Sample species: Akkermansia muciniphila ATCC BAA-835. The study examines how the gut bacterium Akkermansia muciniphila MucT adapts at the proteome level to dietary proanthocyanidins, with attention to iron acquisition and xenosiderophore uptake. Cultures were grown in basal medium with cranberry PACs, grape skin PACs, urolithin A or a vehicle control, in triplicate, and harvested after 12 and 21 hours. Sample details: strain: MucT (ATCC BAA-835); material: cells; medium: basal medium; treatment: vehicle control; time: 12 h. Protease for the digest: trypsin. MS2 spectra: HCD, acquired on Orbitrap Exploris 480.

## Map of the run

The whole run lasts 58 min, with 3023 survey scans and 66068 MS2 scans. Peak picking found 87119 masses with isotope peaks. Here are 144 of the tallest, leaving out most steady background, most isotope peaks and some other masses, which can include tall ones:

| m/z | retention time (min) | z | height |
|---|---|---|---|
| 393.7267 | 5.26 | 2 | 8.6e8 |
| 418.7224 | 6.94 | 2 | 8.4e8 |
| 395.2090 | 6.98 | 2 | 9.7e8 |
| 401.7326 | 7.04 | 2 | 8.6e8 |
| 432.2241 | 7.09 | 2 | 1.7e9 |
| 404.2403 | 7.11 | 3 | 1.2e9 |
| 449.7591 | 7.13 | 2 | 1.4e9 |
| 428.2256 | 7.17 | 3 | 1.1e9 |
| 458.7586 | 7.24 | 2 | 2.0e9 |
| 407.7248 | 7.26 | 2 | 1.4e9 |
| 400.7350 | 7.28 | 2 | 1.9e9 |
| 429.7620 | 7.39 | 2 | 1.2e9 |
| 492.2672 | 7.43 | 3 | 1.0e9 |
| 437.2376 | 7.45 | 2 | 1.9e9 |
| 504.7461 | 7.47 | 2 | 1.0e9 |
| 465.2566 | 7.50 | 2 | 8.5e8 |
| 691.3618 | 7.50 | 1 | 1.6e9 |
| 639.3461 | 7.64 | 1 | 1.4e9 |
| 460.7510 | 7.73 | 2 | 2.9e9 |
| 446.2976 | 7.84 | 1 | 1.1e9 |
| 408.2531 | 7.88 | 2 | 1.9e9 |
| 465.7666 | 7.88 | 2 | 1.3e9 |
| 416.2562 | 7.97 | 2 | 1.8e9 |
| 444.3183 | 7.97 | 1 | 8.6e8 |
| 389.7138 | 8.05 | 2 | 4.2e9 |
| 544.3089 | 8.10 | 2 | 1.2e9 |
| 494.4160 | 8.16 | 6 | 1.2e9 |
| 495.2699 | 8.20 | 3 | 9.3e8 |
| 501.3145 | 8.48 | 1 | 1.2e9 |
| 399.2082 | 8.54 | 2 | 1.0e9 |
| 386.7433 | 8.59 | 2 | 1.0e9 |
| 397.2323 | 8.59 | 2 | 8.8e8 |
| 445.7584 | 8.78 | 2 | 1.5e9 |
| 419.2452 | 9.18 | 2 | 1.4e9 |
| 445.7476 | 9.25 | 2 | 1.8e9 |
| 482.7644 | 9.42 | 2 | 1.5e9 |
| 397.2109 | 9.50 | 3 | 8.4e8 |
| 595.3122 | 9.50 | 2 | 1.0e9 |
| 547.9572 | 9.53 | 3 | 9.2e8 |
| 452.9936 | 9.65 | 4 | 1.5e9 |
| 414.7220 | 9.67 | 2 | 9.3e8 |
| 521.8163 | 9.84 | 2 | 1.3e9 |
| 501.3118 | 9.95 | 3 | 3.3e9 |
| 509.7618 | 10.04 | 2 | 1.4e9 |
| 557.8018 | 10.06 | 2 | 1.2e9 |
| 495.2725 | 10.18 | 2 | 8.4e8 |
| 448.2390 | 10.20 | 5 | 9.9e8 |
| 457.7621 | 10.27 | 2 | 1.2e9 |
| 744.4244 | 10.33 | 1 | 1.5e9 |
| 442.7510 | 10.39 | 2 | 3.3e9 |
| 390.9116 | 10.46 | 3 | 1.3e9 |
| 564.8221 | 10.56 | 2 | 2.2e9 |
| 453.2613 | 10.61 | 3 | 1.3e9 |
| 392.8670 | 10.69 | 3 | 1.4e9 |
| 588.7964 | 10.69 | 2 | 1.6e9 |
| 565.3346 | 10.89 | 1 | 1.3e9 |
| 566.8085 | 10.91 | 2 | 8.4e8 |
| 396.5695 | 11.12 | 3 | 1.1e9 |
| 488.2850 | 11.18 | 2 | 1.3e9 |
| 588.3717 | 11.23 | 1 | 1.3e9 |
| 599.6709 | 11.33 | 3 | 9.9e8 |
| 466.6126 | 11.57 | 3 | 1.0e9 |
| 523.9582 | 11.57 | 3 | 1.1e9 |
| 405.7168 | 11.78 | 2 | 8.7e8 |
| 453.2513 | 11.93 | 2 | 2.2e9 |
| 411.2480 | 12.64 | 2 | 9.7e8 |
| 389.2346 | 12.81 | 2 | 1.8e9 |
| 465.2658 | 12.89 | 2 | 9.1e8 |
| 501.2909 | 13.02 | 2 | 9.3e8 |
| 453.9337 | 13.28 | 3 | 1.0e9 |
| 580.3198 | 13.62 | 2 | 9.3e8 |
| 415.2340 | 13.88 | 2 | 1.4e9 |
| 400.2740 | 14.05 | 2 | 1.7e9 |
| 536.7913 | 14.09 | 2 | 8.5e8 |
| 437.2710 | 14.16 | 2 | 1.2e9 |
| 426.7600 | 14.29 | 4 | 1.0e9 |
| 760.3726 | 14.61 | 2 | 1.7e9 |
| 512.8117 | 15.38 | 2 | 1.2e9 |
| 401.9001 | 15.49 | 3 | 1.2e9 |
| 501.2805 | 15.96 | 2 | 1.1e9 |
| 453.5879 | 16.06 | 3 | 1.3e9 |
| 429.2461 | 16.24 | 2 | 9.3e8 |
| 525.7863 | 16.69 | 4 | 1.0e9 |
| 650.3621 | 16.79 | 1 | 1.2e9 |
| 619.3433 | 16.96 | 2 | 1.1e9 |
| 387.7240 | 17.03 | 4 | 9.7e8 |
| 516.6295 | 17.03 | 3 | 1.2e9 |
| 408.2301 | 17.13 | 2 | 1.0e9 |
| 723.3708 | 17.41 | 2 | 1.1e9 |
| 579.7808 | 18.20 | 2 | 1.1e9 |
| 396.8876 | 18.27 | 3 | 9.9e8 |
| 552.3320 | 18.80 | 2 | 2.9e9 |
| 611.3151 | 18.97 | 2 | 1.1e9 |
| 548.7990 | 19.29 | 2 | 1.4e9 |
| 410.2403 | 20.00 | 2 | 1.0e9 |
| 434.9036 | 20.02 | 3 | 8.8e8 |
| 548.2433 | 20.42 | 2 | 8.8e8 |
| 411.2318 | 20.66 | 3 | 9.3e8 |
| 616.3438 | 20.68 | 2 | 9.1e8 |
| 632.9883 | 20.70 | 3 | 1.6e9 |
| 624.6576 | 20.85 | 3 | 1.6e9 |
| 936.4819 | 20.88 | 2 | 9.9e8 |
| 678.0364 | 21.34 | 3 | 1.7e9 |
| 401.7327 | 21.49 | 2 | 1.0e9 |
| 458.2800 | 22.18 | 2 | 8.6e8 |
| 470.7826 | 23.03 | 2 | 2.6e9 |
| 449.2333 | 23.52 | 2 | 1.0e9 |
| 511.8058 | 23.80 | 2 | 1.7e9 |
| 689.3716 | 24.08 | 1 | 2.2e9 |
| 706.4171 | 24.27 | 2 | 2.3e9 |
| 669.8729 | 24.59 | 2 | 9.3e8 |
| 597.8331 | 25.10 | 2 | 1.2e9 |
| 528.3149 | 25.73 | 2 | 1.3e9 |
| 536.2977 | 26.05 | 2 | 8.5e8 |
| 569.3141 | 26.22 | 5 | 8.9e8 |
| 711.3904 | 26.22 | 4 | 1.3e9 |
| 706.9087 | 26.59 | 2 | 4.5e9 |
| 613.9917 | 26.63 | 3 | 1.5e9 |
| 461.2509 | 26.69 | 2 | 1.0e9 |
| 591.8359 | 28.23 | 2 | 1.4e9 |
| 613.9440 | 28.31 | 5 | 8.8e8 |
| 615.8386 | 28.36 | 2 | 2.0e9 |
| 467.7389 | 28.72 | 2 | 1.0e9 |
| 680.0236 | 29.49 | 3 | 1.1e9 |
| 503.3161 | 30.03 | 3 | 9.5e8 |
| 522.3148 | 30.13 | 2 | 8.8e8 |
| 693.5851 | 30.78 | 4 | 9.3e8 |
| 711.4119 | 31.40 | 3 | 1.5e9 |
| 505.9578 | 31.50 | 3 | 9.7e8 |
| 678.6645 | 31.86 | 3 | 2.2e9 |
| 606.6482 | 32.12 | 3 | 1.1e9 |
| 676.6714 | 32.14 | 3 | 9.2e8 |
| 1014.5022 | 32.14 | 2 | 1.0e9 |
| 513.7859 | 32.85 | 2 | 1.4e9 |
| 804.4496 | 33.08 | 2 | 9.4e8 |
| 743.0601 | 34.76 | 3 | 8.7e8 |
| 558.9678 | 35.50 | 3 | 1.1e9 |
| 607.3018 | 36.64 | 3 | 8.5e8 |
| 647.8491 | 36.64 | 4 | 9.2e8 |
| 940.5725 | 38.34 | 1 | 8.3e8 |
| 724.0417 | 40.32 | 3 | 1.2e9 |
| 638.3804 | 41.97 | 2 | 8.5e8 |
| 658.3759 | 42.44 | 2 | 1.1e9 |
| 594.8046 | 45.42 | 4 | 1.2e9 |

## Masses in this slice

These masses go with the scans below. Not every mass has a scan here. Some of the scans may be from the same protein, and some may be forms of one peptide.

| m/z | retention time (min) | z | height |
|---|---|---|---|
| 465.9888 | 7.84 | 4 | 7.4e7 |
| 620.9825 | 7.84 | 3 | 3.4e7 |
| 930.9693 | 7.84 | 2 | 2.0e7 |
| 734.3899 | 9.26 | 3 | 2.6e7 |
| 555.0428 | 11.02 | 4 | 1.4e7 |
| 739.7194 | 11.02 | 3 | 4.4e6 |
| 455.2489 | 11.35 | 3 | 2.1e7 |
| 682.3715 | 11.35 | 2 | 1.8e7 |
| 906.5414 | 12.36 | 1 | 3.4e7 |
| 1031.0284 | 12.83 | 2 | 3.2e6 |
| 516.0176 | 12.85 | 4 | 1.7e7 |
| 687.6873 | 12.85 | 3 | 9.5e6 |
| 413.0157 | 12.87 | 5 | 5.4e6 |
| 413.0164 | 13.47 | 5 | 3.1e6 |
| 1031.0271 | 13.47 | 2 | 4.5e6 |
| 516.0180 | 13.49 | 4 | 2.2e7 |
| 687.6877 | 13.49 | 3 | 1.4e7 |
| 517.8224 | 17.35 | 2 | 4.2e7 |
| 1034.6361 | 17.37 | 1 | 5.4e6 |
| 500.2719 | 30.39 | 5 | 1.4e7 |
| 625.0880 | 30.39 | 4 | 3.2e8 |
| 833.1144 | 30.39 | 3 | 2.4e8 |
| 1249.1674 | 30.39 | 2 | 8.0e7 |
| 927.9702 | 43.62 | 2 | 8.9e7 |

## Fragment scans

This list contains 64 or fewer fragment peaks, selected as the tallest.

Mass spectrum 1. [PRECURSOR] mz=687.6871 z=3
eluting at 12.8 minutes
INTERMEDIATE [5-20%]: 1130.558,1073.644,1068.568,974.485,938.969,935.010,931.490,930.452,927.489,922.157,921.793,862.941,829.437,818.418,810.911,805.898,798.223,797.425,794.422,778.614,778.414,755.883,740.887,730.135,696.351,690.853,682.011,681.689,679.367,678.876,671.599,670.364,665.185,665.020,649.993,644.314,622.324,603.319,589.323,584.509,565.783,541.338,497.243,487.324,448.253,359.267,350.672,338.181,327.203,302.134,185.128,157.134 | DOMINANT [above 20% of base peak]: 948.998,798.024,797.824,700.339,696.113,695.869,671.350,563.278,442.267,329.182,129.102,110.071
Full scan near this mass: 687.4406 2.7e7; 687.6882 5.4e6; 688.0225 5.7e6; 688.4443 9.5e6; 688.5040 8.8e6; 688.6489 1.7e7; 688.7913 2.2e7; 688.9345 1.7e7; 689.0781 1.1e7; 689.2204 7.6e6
Sequence: IAH[+15.9949]LTEHLSTNKHDVSSR [0.90]
From: Small ribosomal subunit protein uS15 (rpsO, B2UNB0)
Assigned peaks: [(110.07, "imm H"), (700.34, "y_6"), (563.28, "y_5"), (350.67, "y_6^2+"), (682.01, "prec-NH3^3+"), (974.49, "y_17^2+"), (930.45, "y_16-NH3^2+"), (649.99, "y_17^3+"), (690.85, "y_12^2+"), (931.49, "b_8"), (448.25, "y_4"), (302.13, "int(DVS)"), (818.42, "b_7"), (805.90, "y_14^2+"), (938.97, "y_16^2+"), (565.78, "y_10^2+"), (622.32, "y_11^2+"), (740.89, "b_13-H2O^2+"), (1130.56, "y_10"), (681.69, "prec-H2O^3+"), (157.13, "a_2"), (338.18, "b_3"), (185.13, "b_2")]

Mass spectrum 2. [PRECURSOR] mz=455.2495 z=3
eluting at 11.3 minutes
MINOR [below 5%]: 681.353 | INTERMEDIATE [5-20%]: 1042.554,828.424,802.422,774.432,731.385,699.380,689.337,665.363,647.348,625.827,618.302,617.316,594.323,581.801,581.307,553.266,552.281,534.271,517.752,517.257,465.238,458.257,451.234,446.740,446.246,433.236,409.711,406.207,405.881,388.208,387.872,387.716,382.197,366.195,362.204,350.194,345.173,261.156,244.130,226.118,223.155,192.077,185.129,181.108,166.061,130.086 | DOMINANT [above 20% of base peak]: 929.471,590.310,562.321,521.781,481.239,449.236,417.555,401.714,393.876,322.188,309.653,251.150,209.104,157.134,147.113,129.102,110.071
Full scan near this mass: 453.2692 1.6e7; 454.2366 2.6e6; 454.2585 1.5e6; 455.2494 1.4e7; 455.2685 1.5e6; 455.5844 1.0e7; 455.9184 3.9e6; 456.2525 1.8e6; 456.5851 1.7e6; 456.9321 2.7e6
Relative to scan 1, the neutral mass is about 697.31 Da lighter. Recurring here: scan 1's b_2. Shifted by that mass, divided by the ion's charge: that scan's y_16^2+ to 590.31 (y_10^2+ here), y_17^2+ to 625.83 (y_11^2+ here), y_17^3+ to 417.56 (y_11^3+ here).
Sequence: IAHLTEHLSTNK [0.99]
From: Small ribosomal subunit protein uS15 (rpsO, B2UNB0)
Assigned peaks: [(110.07, "imm H"), (393.88, "y_10^3+"), (129.10, "y_1-H2O"), (449.24, "y_4"), (590.31, "y_10^2+"), (209.10, "int(AH)"), (417.56, "y_11^3+"), (562.32, "y_5"), (322.19, "b_3"), (521.78, "y_9^2+"), (157.13, "a_2"), (929.47, "y_8"), (401.71, "b_7^2+"), (481.24, "int(HLTE)"), (251.15, "int(HL)"), (147.11, "y_1"), (625.83, "y_11^2+"), (1042.55, "y_9"), (223.16, "int(HL-CO)"), (130.09, "y_1-NH3"), (261.16, "y_2"), (699.38, "y_6"), (465.24, "y_8^2+"), (802.42, "b_7"), (665.36, "b_6"), (350.19, "y_6^2+"), (185.13, "b_2"), (362.20, "y_3"), (828.42, "y_7"), (181.11, "int(AH-CO)"), (647.35, "b_6-H2O"), (581.80, "y_10-NH3^2+"), (581.31, "y_10-H2O^2+"), (774.43, "a_7"), (458.26, "b_8^2+"), (244.13, "y_2-NH3"), (617.32, "y_11-NH3^2+")]

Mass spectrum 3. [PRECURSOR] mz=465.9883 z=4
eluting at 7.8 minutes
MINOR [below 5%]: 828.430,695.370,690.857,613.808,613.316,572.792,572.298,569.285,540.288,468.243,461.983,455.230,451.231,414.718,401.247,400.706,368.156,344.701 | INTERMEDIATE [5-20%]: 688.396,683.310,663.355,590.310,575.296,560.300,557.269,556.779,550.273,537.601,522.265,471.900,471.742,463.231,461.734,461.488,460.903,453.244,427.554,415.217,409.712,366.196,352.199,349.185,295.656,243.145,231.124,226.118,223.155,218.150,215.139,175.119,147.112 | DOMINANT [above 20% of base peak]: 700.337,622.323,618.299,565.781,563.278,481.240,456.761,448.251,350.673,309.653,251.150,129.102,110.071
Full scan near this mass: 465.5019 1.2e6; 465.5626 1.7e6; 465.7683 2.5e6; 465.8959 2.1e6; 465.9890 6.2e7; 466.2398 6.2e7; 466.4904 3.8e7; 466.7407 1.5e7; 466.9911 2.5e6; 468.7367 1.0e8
Against scan 1, the neutral mass is about 200.12 Da lighter. Recurring here: that scan's y_4, y_5, y_6, y_6^2+, y_10^2+, y_11^2+ and y_12^2+. Moved by the same mass: that scan's b_7 to 618.30 (b_5 here).
Sequence: HLTEHLSTNKHDVSSR [0.99]
From: Small ribosomal subunit protein uS15 (rpsO, B2UNB0)
Assigned peaks: [(110.07, "imm H"), (563.28, "y_5"), (565.78, "y_10^2+"), (309.65, "b_5^2+"), (700.34, "y_6"), (448.25, "y_4"), (350.67, "y_6^2+"), (481.24, "b_4"), (618.30, "b_5"), (622.32, "y_11^2+"), (251.15, "b_2"), (223.16, "a_2"), (349.19, "y_3"), (463.23, "b_4-H2O"), (471.90, "b_12^3+"), (461.73, "prec-NH3^4+"), (575.30, "y_15^3+"), (557.27, "y_10-NH3^2+"), (461.49, "prec-H2O^4+"), (366.20, "b_6^2+"), (460.90, "y_12^3+"), (352.20, "b_3"), (522.27, "y_9^2+"), (556.78, "y_10-H2O^2+"), (215.14, "int(LT)"), (471.74, "y_8^2+"), (537.60, "y_14^3+"), (415.22, "y_11^3+"), (683.31, "y_6-NH3"), (409.71, "b_7^2+"), (453.24, "a_4"), (243.15, "int(NK)"), (175.12, "y_1"), (400.71, "b_7-H2O^2+"), (828.43, "y_7"), (368.16, "int(TEH)"), (613.81, "y_11-NH3^2+"), (690.86, "y_12^2+"), (572.79, "b_10-NH3^2+"), (461.98, "prec-NH3^4+ isotope"), (572.30, "b_10-H2O^2+"), (451.23, "b_8-H2O^2+"), (414.72, "y_7^2+"), (613.32, "y_11-H2O^2+")]

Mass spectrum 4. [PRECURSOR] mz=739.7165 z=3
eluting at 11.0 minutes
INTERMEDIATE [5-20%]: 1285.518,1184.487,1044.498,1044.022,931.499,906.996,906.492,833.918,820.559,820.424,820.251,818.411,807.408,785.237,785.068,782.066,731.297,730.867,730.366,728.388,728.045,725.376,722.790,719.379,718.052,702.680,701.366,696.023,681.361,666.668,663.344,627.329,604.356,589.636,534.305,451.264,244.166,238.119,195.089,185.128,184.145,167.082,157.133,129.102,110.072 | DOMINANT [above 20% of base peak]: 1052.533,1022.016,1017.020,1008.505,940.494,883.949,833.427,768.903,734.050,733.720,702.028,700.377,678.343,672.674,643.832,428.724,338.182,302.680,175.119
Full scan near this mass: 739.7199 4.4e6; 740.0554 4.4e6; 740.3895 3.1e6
Compared with scan 1, this peptide measures about 156.09 Da heavier. The peaks in common include scan 1's b_2, b_3, b_7 and b_8. Moved by the same mass, divided by the ion's charge: that scan's y_4 to 604.36 (y_5 here), y_5 to 719.38 (y_6 here), y_6^2+ to 428.72 (y_7^2+ here), y_10^2+ to 643.83 (y_11^2+ here), y_11^2+ to 700.38 (y_12^2+ here).
Sequence: IAH[+15.9949]LTEHLSTNKHDVSSRR [0.90]
From: Small ribosomal subunit protein uS15 (rpsO, B2UNB0)
Assigned peaks: [(734.05, "prec-NH3^3+"), (768.90, "y_13^2+"), (702.03, "y_18^3+"), (733.72, "prec-H2O^3+"), (883.95, "y_15^2+"), (1008.51, "y_17-NH3^2+"), (700.38, "y_12^2+"), (1052.53, "y_18^2+"), (643.83, "y_11^2+"), (833.43, "y_14^2+"), (302.68, "y_5^2+"), (175.12, "y_1"), (1017.02, "y_17^2+"), (338.18, "b_3"), (678.34, "y_17^3+"), (940.49, "y_16^2+"), (428.72, "y_7^2+"), (1022.02, "b_18^2+"), (604.36, "y_5"), (185.13, "b_2"), (719.38, "y_6"), (627.33, "y_16^3+"), (451.26, "b_4"), (807.41, "b_14^2+"), (931.50, "b_8"), (818.41, "b_7"), (157.13, "a_2"), (110.07, "imm H"), (534.31, "b_5-H2O"), (681.36, "b_6"), (663.34, "b_6-H2O"), (701.37, "y_6-H2O"), (1044.02, "y_18-NH3^2+")]

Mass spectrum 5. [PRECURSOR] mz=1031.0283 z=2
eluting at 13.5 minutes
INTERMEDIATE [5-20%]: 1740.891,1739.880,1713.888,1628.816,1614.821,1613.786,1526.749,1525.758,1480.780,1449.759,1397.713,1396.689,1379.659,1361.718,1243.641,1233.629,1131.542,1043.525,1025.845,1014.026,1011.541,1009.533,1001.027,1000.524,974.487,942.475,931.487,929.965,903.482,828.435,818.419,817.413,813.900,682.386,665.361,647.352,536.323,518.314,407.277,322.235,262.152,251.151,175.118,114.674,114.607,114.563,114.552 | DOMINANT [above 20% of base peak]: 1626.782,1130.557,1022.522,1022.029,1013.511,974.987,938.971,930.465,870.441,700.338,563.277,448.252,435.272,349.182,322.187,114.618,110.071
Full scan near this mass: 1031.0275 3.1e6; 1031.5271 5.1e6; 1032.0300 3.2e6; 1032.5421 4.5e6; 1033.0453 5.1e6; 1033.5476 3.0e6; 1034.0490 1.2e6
Same neutral mass as scan 1, at another charge. A modification may sit on another residue here, which would move the fragments between the two sites. Recurring here: that scan's b_7, b_8, y_4, y_5, y_6, y_10, y_16^2+ and y_17^2+.
Sequence: IAHLTEH[+15.9949]LSTNKHDVSSR [0.90]
From: Small ribosomal subunit protein uS15 (rpsO, B2UNB0)
Assigned peaks: [(1022.52, "prec-NH3^2+"), (322.19, "b_3"), (938.97, "y_16^2+"), (448.25, "y_4"), (700.34, "y_6"), (1022.03, "prec-H2O^2+"), (1626.78, "y_14"), (435.27, "b_4"), (563.28, "y_5"), (974.99, "y_17^2+ isotope"), (349.18, "y_3"), (110.07, "imm H"), (870.44, "y_15^2+"), (1130.56, "y_10"), (930.47, "y_16-NH3^2+"), (818.42, "b_7"), (931.49, "b_8"), (407.28, "a_4"), (974.49, "y_17^2+"), (1361.72, "b_12"), (1043.53, "y_9"), (1379.66, "y_12-NH3"), (665.36, "b_6"), (1740.89, "y_15 isotope"), (1396.69, "y_12"), (942.48, "y_8"), (828.44, "y_7"), (175.12, "y_1"), (1243.64, "y_11"), (251.15, "int(HL)"), (536.32, "b_5"), (1526.75, "y_13 isotope"), (1739.88, "y_15"), (1480.78, "b_13-H2O"), (929.97, "y_16-H2O^2+"), (813.90, "y_14^2+"), (1525.76, "y_13"), (1233.63, "b_11"), (262.15, "y_2"), (518.31, "b_5-H2O"), (1613.79, "b_14"), (647.35, "b_6-H2O"), (1000.52, "b_9-H2O")]

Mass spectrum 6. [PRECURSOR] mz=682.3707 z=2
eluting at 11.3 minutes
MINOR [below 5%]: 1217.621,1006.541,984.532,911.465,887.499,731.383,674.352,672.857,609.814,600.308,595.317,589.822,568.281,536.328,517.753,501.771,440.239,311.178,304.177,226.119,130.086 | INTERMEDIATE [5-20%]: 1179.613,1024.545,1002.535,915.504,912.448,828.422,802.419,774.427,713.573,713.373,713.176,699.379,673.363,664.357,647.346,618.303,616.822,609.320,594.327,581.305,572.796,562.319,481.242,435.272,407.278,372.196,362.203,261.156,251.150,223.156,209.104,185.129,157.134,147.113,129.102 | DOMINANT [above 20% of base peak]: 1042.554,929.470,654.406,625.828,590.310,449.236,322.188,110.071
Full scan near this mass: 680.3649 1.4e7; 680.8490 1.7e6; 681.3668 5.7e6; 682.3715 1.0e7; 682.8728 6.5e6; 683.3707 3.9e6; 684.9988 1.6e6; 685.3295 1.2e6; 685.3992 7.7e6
The same neutral mass as scan 2, in a different charge state and at about the same time. Shared peaks include scan 2's y_4, y_5, y_6, y_7, y_8, y_9, y_10^2+ and y_11^2+.
Sequence: IAHLTEHLSTNK [0.99]
From: Small ribosomal subunit protein uS15 (rpsO, B2UNB0)
Assigned peaks: [(590.31, "y_10^2+"), (322.19, "b_3"), (929.47, "y_8"), (1042.55, "y_9"), (110.07, "imm H"), (625.83, "y_11^2+"), (449.24, "y_4"), (673.36, "prec-H2O^2+"), (129.10, "y_1-H2O"), (251.15, "int(HL)"), (581.31, "y_10-H2O^2+"), (699.38, "y_6"), (802.42, "b_7"), (435.27, "b_4"), (261.16, "y_2"), (828.42, "y_7"), (915.50, "b_8"), (362.20, "y_3"), (147.11, "y_1"), (562.32, "y_5"), (1179.61, "y_10"), (209.10, "int(AH)"), (223.16, "int(HL-CO)"), (481.24, "int(HLTE)"), (157.13, "a_2"), (407.28, "a_4"), (1024.55, "y_9-H2O"), (609.32, "b_11^2+"), (912.45, "y_8-NH3"), (1002.54, "b_9"), (616.82, "y_11-H2O^2+"), (647.35, "b_6-H2O"), (185.13, "b_2"), (774.43, "a_7"), (1217.62, "b_11"), (911.47, "y_8-H2O"), (130.09, "y_1-NH3"), (304.18, "b_3-H2O"), (984.53, "b_9-H2O"), (501.77, "b_9^2+"), (600.31, "b_11-H2O^2+")]

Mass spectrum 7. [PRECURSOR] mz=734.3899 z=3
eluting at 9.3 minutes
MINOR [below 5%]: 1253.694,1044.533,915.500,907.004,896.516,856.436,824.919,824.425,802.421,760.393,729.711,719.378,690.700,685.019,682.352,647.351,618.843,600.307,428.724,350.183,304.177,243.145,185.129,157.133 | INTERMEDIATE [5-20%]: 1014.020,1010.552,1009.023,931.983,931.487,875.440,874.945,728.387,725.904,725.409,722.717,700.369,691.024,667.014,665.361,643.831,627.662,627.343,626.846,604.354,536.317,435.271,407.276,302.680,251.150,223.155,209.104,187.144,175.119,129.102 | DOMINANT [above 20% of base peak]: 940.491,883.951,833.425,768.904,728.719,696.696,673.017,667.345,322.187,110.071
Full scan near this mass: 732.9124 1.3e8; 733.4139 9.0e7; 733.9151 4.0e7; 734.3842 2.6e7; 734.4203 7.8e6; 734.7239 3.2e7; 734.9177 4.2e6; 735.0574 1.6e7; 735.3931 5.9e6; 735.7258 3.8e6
Against scan 4, the neutral mass is about 15.98 Da lighter. Shared peaks include scan 4's y_6, y_7^2+, y_11^2+, y_12^2+, y_13^2+, y_14^2+, y_15^2+ and y_16^2+. Moved by the same mass, divided by the ion's charge: that scan's b_7 to 802.42, b_8 to 915.50, b_18^2+ to 1014.02, y_17^2+ to 1009.02, y_17^3+ to 673.02.
Sequence: IAHLTEHLSTNKHDVSSRR [0.99]
From: Small ribosomal subunit protein uS15 (rpsO, B2UNB0)
Assigned peaks: [(883.95, "y_15^2+"), (673.02, "y_17^3+"), (940.49, "y_16^2+"), (322.19, "b_3"), (728.72, "prec-NH3^3+"), (696.70, "y_18^3+"), (110.07, "imm H"), (768.90, "y_13^2+"), (833.43, "y_14^2+"), (728.39, "prec-H2O^3+"), (435.27, "b_4"), (700.37, "y_12^2+"), (1009.02, "y_17^2+"), (251.15, "int(HL)"), (175.12, "y_1"), (875.44, "y_15-NH3^2+"), (931.98, "y_16-NH3^2+"), (302.68, "y_5^2+"), (604.35, "y_5"), (643.83, "y_11^2+"), (931.49, "y_16-H2O^2+"), (874.95, "y_15-H2O^2+"), (407.28, "a_4"), (223.16, "int(HL-CO)"), (209.10, "int(AH)"), (665.36, "b_6"), (536.32, "b_5"), (1014.02, "b_18^2+"), (428.72, "y_7^2+"), (719.38, "y_6"), (157.13, "a_2"), (824.92, "y_14-NH3^2+"), (802.42, "b_7"), (1044.53, "y_18^2+"), (304.18, "b_3-H2O"), (243.15, "int(NK)"), (647.35, "b_6-H2O"), (824.43, "y_14-H2O^2+"), (760.39, "y_13-NH3^2+"), (856.44, "y_7"), (185.13, "b_2"), (915.50, "b_8")]

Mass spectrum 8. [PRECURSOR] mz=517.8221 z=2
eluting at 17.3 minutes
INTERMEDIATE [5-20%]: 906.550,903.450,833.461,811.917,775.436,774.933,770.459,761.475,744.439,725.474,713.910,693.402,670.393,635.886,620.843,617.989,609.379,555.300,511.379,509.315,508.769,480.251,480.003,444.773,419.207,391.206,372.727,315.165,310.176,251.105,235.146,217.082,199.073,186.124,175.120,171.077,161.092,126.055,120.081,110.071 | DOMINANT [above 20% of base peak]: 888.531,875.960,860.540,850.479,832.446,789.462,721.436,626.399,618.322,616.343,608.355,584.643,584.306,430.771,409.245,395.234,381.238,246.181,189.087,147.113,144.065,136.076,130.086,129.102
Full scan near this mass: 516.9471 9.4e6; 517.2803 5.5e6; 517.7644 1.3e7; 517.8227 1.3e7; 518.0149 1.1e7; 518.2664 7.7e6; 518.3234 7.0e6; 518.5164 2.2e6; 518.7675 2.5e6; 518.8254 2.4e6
Sequence: RKLLDYVK [0.98]
From: Small ribosomal subunit protein uS15 (rpsO, B2UNB0)
Assigned peaks: [(626.40, "b_5"), (129.10, "y_1-H2O"), (147.11, "y_1"), (888.53, "b_7"), (789.46, "b_6"), (130.09, "y_1-NH3"), (860.54, "a_7"), (136.08, "imm Y"), (409.25, "y_3"), (395.23, "b_6^2+"), (246.18, "y_2"), (310.18, "y_5-H2O^2+"), (444.77, "b_7^2+")]

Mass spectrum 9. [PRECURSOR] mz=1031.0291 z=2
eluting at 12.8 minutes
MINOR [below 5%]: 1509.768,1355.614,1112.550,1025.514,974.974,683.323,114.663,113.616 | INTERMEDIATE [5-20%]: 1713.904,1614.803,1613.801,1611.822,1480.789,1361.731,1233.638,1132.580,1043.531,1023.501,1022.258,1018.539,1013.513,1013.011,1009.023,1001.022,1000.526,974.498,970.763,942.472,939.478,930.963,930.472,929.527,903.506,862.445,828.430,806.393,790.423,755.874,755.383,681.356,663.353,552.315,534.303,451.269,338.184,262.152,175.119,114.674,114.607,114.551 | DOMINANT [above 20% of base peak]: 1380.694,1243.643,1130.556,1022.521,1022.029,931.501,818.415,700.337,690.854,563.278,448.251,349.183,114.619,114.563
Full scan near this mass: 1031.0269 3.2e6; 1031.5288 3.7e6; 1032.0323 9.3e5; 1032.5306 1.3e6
Same precursor as scan 5. A modification may sit on another residue here, which would move the fragments between the two sites. Shared peaks include that scan's y_5, y_6, y_7, y_8, y_9, y_10, y_11 and y_17^2+.
Sequence: IAH[+15.9949]LTEHLSTNKHDVSSR [0.65]
From: Small ribosomal subunit protein uS15 (rpsO, B2UNB0), if the peptide is right
Assigned peaks: [(1022.52, "prec-NH3^2+"), (1130.56, "y_10"), (448.25, "y_4"), (1022.03, "prec-H2O^2+"), (818.42, "b_7"), (700.34, "y_6"), (1243.64, "y_11"), (931.50, "b_8"), (1380.69, "y_12"), (563.28, "y_5"), (349.18, "y_3"), (690.85, "y_12^2+"), (903.51, "a_8"), (1043.53, "y_9"), (790.42, "a_7"), (681.36, "b_6"), (828.43, "y_7"), (175.12, "y_1"), (942.47, "y_8"), (1614.80, "b_14 isotope"), (663.35, "b_6-H2O"), (1613.80, "b_14"), (451.27, "b_4"), (1361.73, "b_12"), (1018.54, "b_9"), (1233.64, "b_11"), (338.18, "b_3"), (534.30, "b_5-H2O"), (862.45, "y_15^2+"), (1000.53, "b_9-H2O"), (1480.79, "b_13-H2O"), (755.38, "y_13^2+"), (974.50, "y_17^2+"), (552.32, "b_5"), (262.15, "y_2"), (1112.55, "y_10-H2O"), (1509.77, "y_13"), (683.32, "y_6-NH3"), (1025.51, "y_9-H2O")]

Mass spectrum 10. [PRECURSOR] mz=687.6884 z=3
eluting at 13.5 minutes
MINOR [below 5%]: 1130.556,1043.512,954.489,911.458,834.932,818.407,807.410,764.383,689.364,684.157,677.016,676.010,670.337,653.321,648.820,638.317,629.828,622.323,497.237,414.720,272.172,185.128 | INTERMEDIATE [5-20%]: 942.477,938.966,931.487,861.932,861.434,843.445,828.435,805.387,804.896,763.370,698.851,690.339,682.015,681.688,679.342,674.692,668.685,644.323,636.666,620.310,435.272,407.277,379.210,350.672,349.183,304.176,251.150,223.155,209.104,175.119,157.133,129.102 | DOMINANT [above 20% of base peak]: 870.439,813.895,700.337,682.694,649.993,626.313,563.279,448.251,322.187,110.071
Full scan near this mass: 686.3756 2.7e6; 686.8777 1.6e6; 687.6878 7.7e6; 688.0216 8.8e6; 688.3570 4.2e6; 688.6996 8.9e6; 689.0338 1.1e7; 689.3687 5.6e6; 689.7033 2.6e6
Same neutral mass as scan 5, in a different charge state and at about the same time. The peaks in common include that scan's y_5, y_6, y_7, y_8, y_10, y_14^2+, y_15^2+ and y_16^2+.
Sequence: IAHLTEH[+15.9949]LSTNKHDVSSR [0.90]
From: Small ribosomal subunit protein uS15 (rpsO, B2UNB0)
Assigned peaks: [(626.31, "y_16^3+"), (813.90, "y_14^2+"), (870.44, "y_15^2+"), (322.19, "b_3"), (110.07, "imm H"), (700.34, "y_6"), (649.99, "y_17^3+"), (563.28, "y_5"), (448.25, "y_4"), (350.67, "y_6^2+"), (682.02, "prec-NH3^3+"), (805.39, "y_14-NH3^2+"), (251.15, "int(HL)"), (938.97, "y_16^2+"), (763.37, "y_13^2+"), (861.93, "y_15-H2O^2+ isotope"), (435.27, "b_4"), (209.10, "int(AH)"), (861.43, "y_15-H2O^2+"), (223.16, "int(HL-CO)"), (828.44, "y_7"), (681.69, "prec-H2O^3+"), (698.85, "y_12^2+"), (349.18, "y_3"), (175.12, "y_1"), (942.48, "y_8"), (804.90, "y_14-H2O^2+"), (157.13, "a_2"), (690.34, "y_12-NH3^2+"), (407.28, "a_4"), (304.18, "b_3-H2O"), (1130.56, "y_10"), (807.41, "b_14^2+"), (497.24, "int(LTEH[+15.9949])"), (414.72, "y_7^2+"), (622.32, "y_11^2+"), (185.13, "b_2")]

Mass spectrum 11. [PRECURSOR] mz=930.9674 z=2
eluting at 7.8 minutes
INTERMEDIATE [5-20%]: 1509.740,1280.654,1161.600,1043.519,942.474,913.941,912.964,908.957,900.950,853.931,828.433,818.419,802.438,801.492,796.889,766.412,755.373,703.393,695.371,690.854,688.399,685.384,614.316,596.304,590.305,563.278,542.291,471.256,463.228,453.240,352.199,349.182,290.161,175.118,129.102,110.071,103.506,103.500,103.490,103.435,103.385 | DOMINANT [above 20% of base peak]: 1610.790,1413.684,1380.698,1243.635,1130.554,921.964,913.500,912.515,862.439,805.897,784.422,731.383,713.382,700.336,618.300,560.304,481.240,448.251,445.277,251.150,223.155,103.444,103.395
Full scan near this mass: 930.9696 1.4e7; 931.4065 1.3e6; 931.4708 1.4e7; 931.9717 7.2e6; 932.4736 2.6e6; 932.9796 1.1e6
The same neutral mass as scan 3, at another charge and at about the same time. Recurring here: that scan's b_5, y_1, y_3, y_4, y_5, y_6, y_7 and y_12^2+.
Sequence: HLTEHLSTNKHDVSSR [0.99]
From: Small ribosomal subunit protein uS15 (rpsO, B2UNB0)
Assigned peaks: [(921.96, "prec-H2O^2+"), (805.90, "y_14^2+"), (1130.55, "y_10"), (448.25, "y_4"), (251.15, "b_2"), (1243.64, "y_11"), (1380.70, "y_12"), (731.38, "b_6"), (862.44, "y_15^2+"), (618.30, "b_5"), (481.24, "b_4"), (1610.79, "y_14"), (700.34, "y_6"), (223.16, "a_2"), (1413.68, "b_12"), (1043.52, "y_9"), (563.28, "y_5"), (1509.74, "y_13"), (352.20, "b_3"), (690.85, "y_12^2+"), (110.07, "imm H"), (1161.60, "b_10"), (828.43, "y_7"), (590.31, "a_5"), (349.18, "y_3"), (942.47, "y_8"), (703.39, "a_6"), (796.89, "y_14-H2O^2+"), (175.12, "y_1"), (463.23, "b_4-H2O"), (1280.65, "b_11-H2O"), (755.37, "y_13^2+"), (853.93, "y_15-NH3^2+"), (818.42, "b_7")]

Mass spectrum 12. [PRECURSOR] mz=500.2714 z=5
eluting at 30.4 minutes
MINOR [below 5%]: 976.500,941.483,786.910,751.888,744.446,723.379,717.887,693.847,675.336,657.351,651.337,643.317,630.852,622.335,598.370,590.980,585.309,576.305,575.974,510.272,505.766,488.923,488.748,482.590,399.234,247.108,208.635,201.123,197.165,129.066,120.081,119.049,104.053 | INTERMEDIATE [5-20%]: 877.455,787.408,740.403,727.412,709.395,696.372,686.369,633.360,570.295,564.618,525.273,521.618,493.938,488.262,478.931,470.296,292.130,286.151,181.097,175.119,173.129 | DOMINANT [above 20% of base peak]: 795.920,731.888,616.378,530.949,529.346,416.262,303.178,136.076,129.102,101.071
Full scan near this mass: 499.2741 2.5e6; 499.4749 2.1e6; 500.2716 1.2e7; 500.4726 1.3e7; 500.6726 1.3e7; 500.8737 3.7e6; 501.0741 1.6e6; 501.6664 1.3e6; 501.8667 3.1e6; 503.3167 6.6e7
Sequence: KLLDYVKREDMAQYQSLIQR [0.99]
From: Small ribosomal subunit protein uS15 (rpsO, B2UNB0)
Assigned peaks: [(136.08, "imm Y"), (416.26, "y_3"), (616.38, "y_5"), (795.92, "b_13^2+"), (731.89, "b_12^2+"), (303.18, "y_2"), (101.07, "imm Q"), (529.35, "y_4"), (530.95, "b_13^3+"), (175.12, "y_1"), (488.26, "b_12^3+"), (877.46, "b_14^2+"), (787.41, "b_13-NH3^2+"), (727.41, "y_6-NH3"), (286.15, "y_2-NH3"), (470.30, "b_4"), (696.37, "b_11^2+"), (633.36, "b_5"), (292.13, "int(QY)"), (173.13, "int(SL-CO)"), (723.38, "b_12-NH3^2+"), (208.64, "y_3^2+"), (585.31, "b_14^3+"), (630.85, "b_10^2+"), (201.12, "int(SL)"), (104.05, "imm M"), (598.37, "y_5-H2O"), (399.23, "y_3-NH3"), (941.48, "b_15^2+"), (786.91, "b_13-H2O^2+")]

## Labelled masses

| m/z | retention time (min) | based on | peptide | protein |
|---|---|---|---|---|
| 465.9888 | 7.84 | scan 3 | HLTEHLSTNKHDVSSR | rpsO |
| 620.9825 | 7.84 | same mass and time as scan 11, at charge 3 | HLTEHLSTNKHDVSSR | rpsO |
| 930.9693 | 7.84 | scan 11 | HLTEHLSTNKHDVSSR | rpsO |
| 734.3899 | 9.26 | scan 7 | IAHLTEHLSTNKHDVSSRR | rpsO |
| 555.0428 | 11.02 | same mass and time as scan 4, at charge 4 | IAH[+15.9949]LTEHLSTNKHDVSSRR | rpsO |
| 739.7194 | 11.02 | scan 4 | IAH[+15.9949]LTEHLSTNKHDVSSRR | rpsO |
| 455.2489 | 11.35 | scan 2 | IAHLTEHLSTNK | rpsO |
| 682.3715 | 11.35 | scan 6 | IAHLTEHLSTNK | rpsO |
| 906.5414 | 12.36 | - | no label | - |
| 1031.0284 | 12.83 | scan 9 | IAH[+15.9949]LTEHLSTNKHDVSSR (uncertain) | rpsO, if the peptide is right |
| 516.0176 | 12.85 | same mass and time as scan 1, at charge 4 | IAH[+15.9949]LTEHLSTNKHDVSSR | rpsO |
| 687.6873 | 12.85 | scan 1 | IAH[+15.9949]LTEHLSTNKHDVSSR | rpsO |
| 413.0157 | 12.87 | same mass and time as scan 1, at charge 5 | IAH[+15.9949]LTEHLSTNKHDVSSR | rpsO |
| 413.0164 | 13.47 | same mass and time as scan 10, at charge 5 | IAHLTEH[+15.9949]LSTNKHDVSSR | rpsO |
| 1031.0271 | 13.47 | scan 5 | IAHLTEH[+15.9949]LSTNKHDVSSR | rpsO |
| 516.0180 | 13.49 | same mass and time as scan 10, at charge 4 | IAHLTEH[+15.9949]LSTNKHDVSSR | rpsO |
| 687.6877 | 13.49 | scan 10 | IAHLTEH[+15.9949]LSTNKHDVSSR | rpsO |
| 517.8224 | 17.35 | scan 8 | RKLLDYVK | rpsO |
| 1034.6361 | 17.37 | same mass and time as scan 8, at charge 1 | RKLLDYVK | rpsO |
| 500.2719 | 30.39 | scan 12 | KLLDYVKREDMAQYQSLIQR | rpsO |
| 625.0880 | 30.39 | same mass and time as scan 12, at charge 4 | KLLDYVKREDMAQYQSLIQR | rpsO |
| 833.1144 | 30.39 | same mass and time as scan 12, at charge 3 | KLLDYVKREDMAQYQSLIQR | rpsO |
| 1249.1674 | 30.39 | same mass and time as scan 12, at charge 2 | KLLDYVKREDMAQYQSLIQR | rpsO |
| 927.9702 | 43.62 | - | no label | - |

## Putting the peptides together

- Scans 1, 2, 3, 4, 5, 6, 7, 8, 10, 11 and 12: 6 peptides of Small ribosomal subunit protein uS15 (rpsO, B2UNB0). These scans cover residues 31-49 and 59-79 of its 84 residues. Scan 9 may belong here too.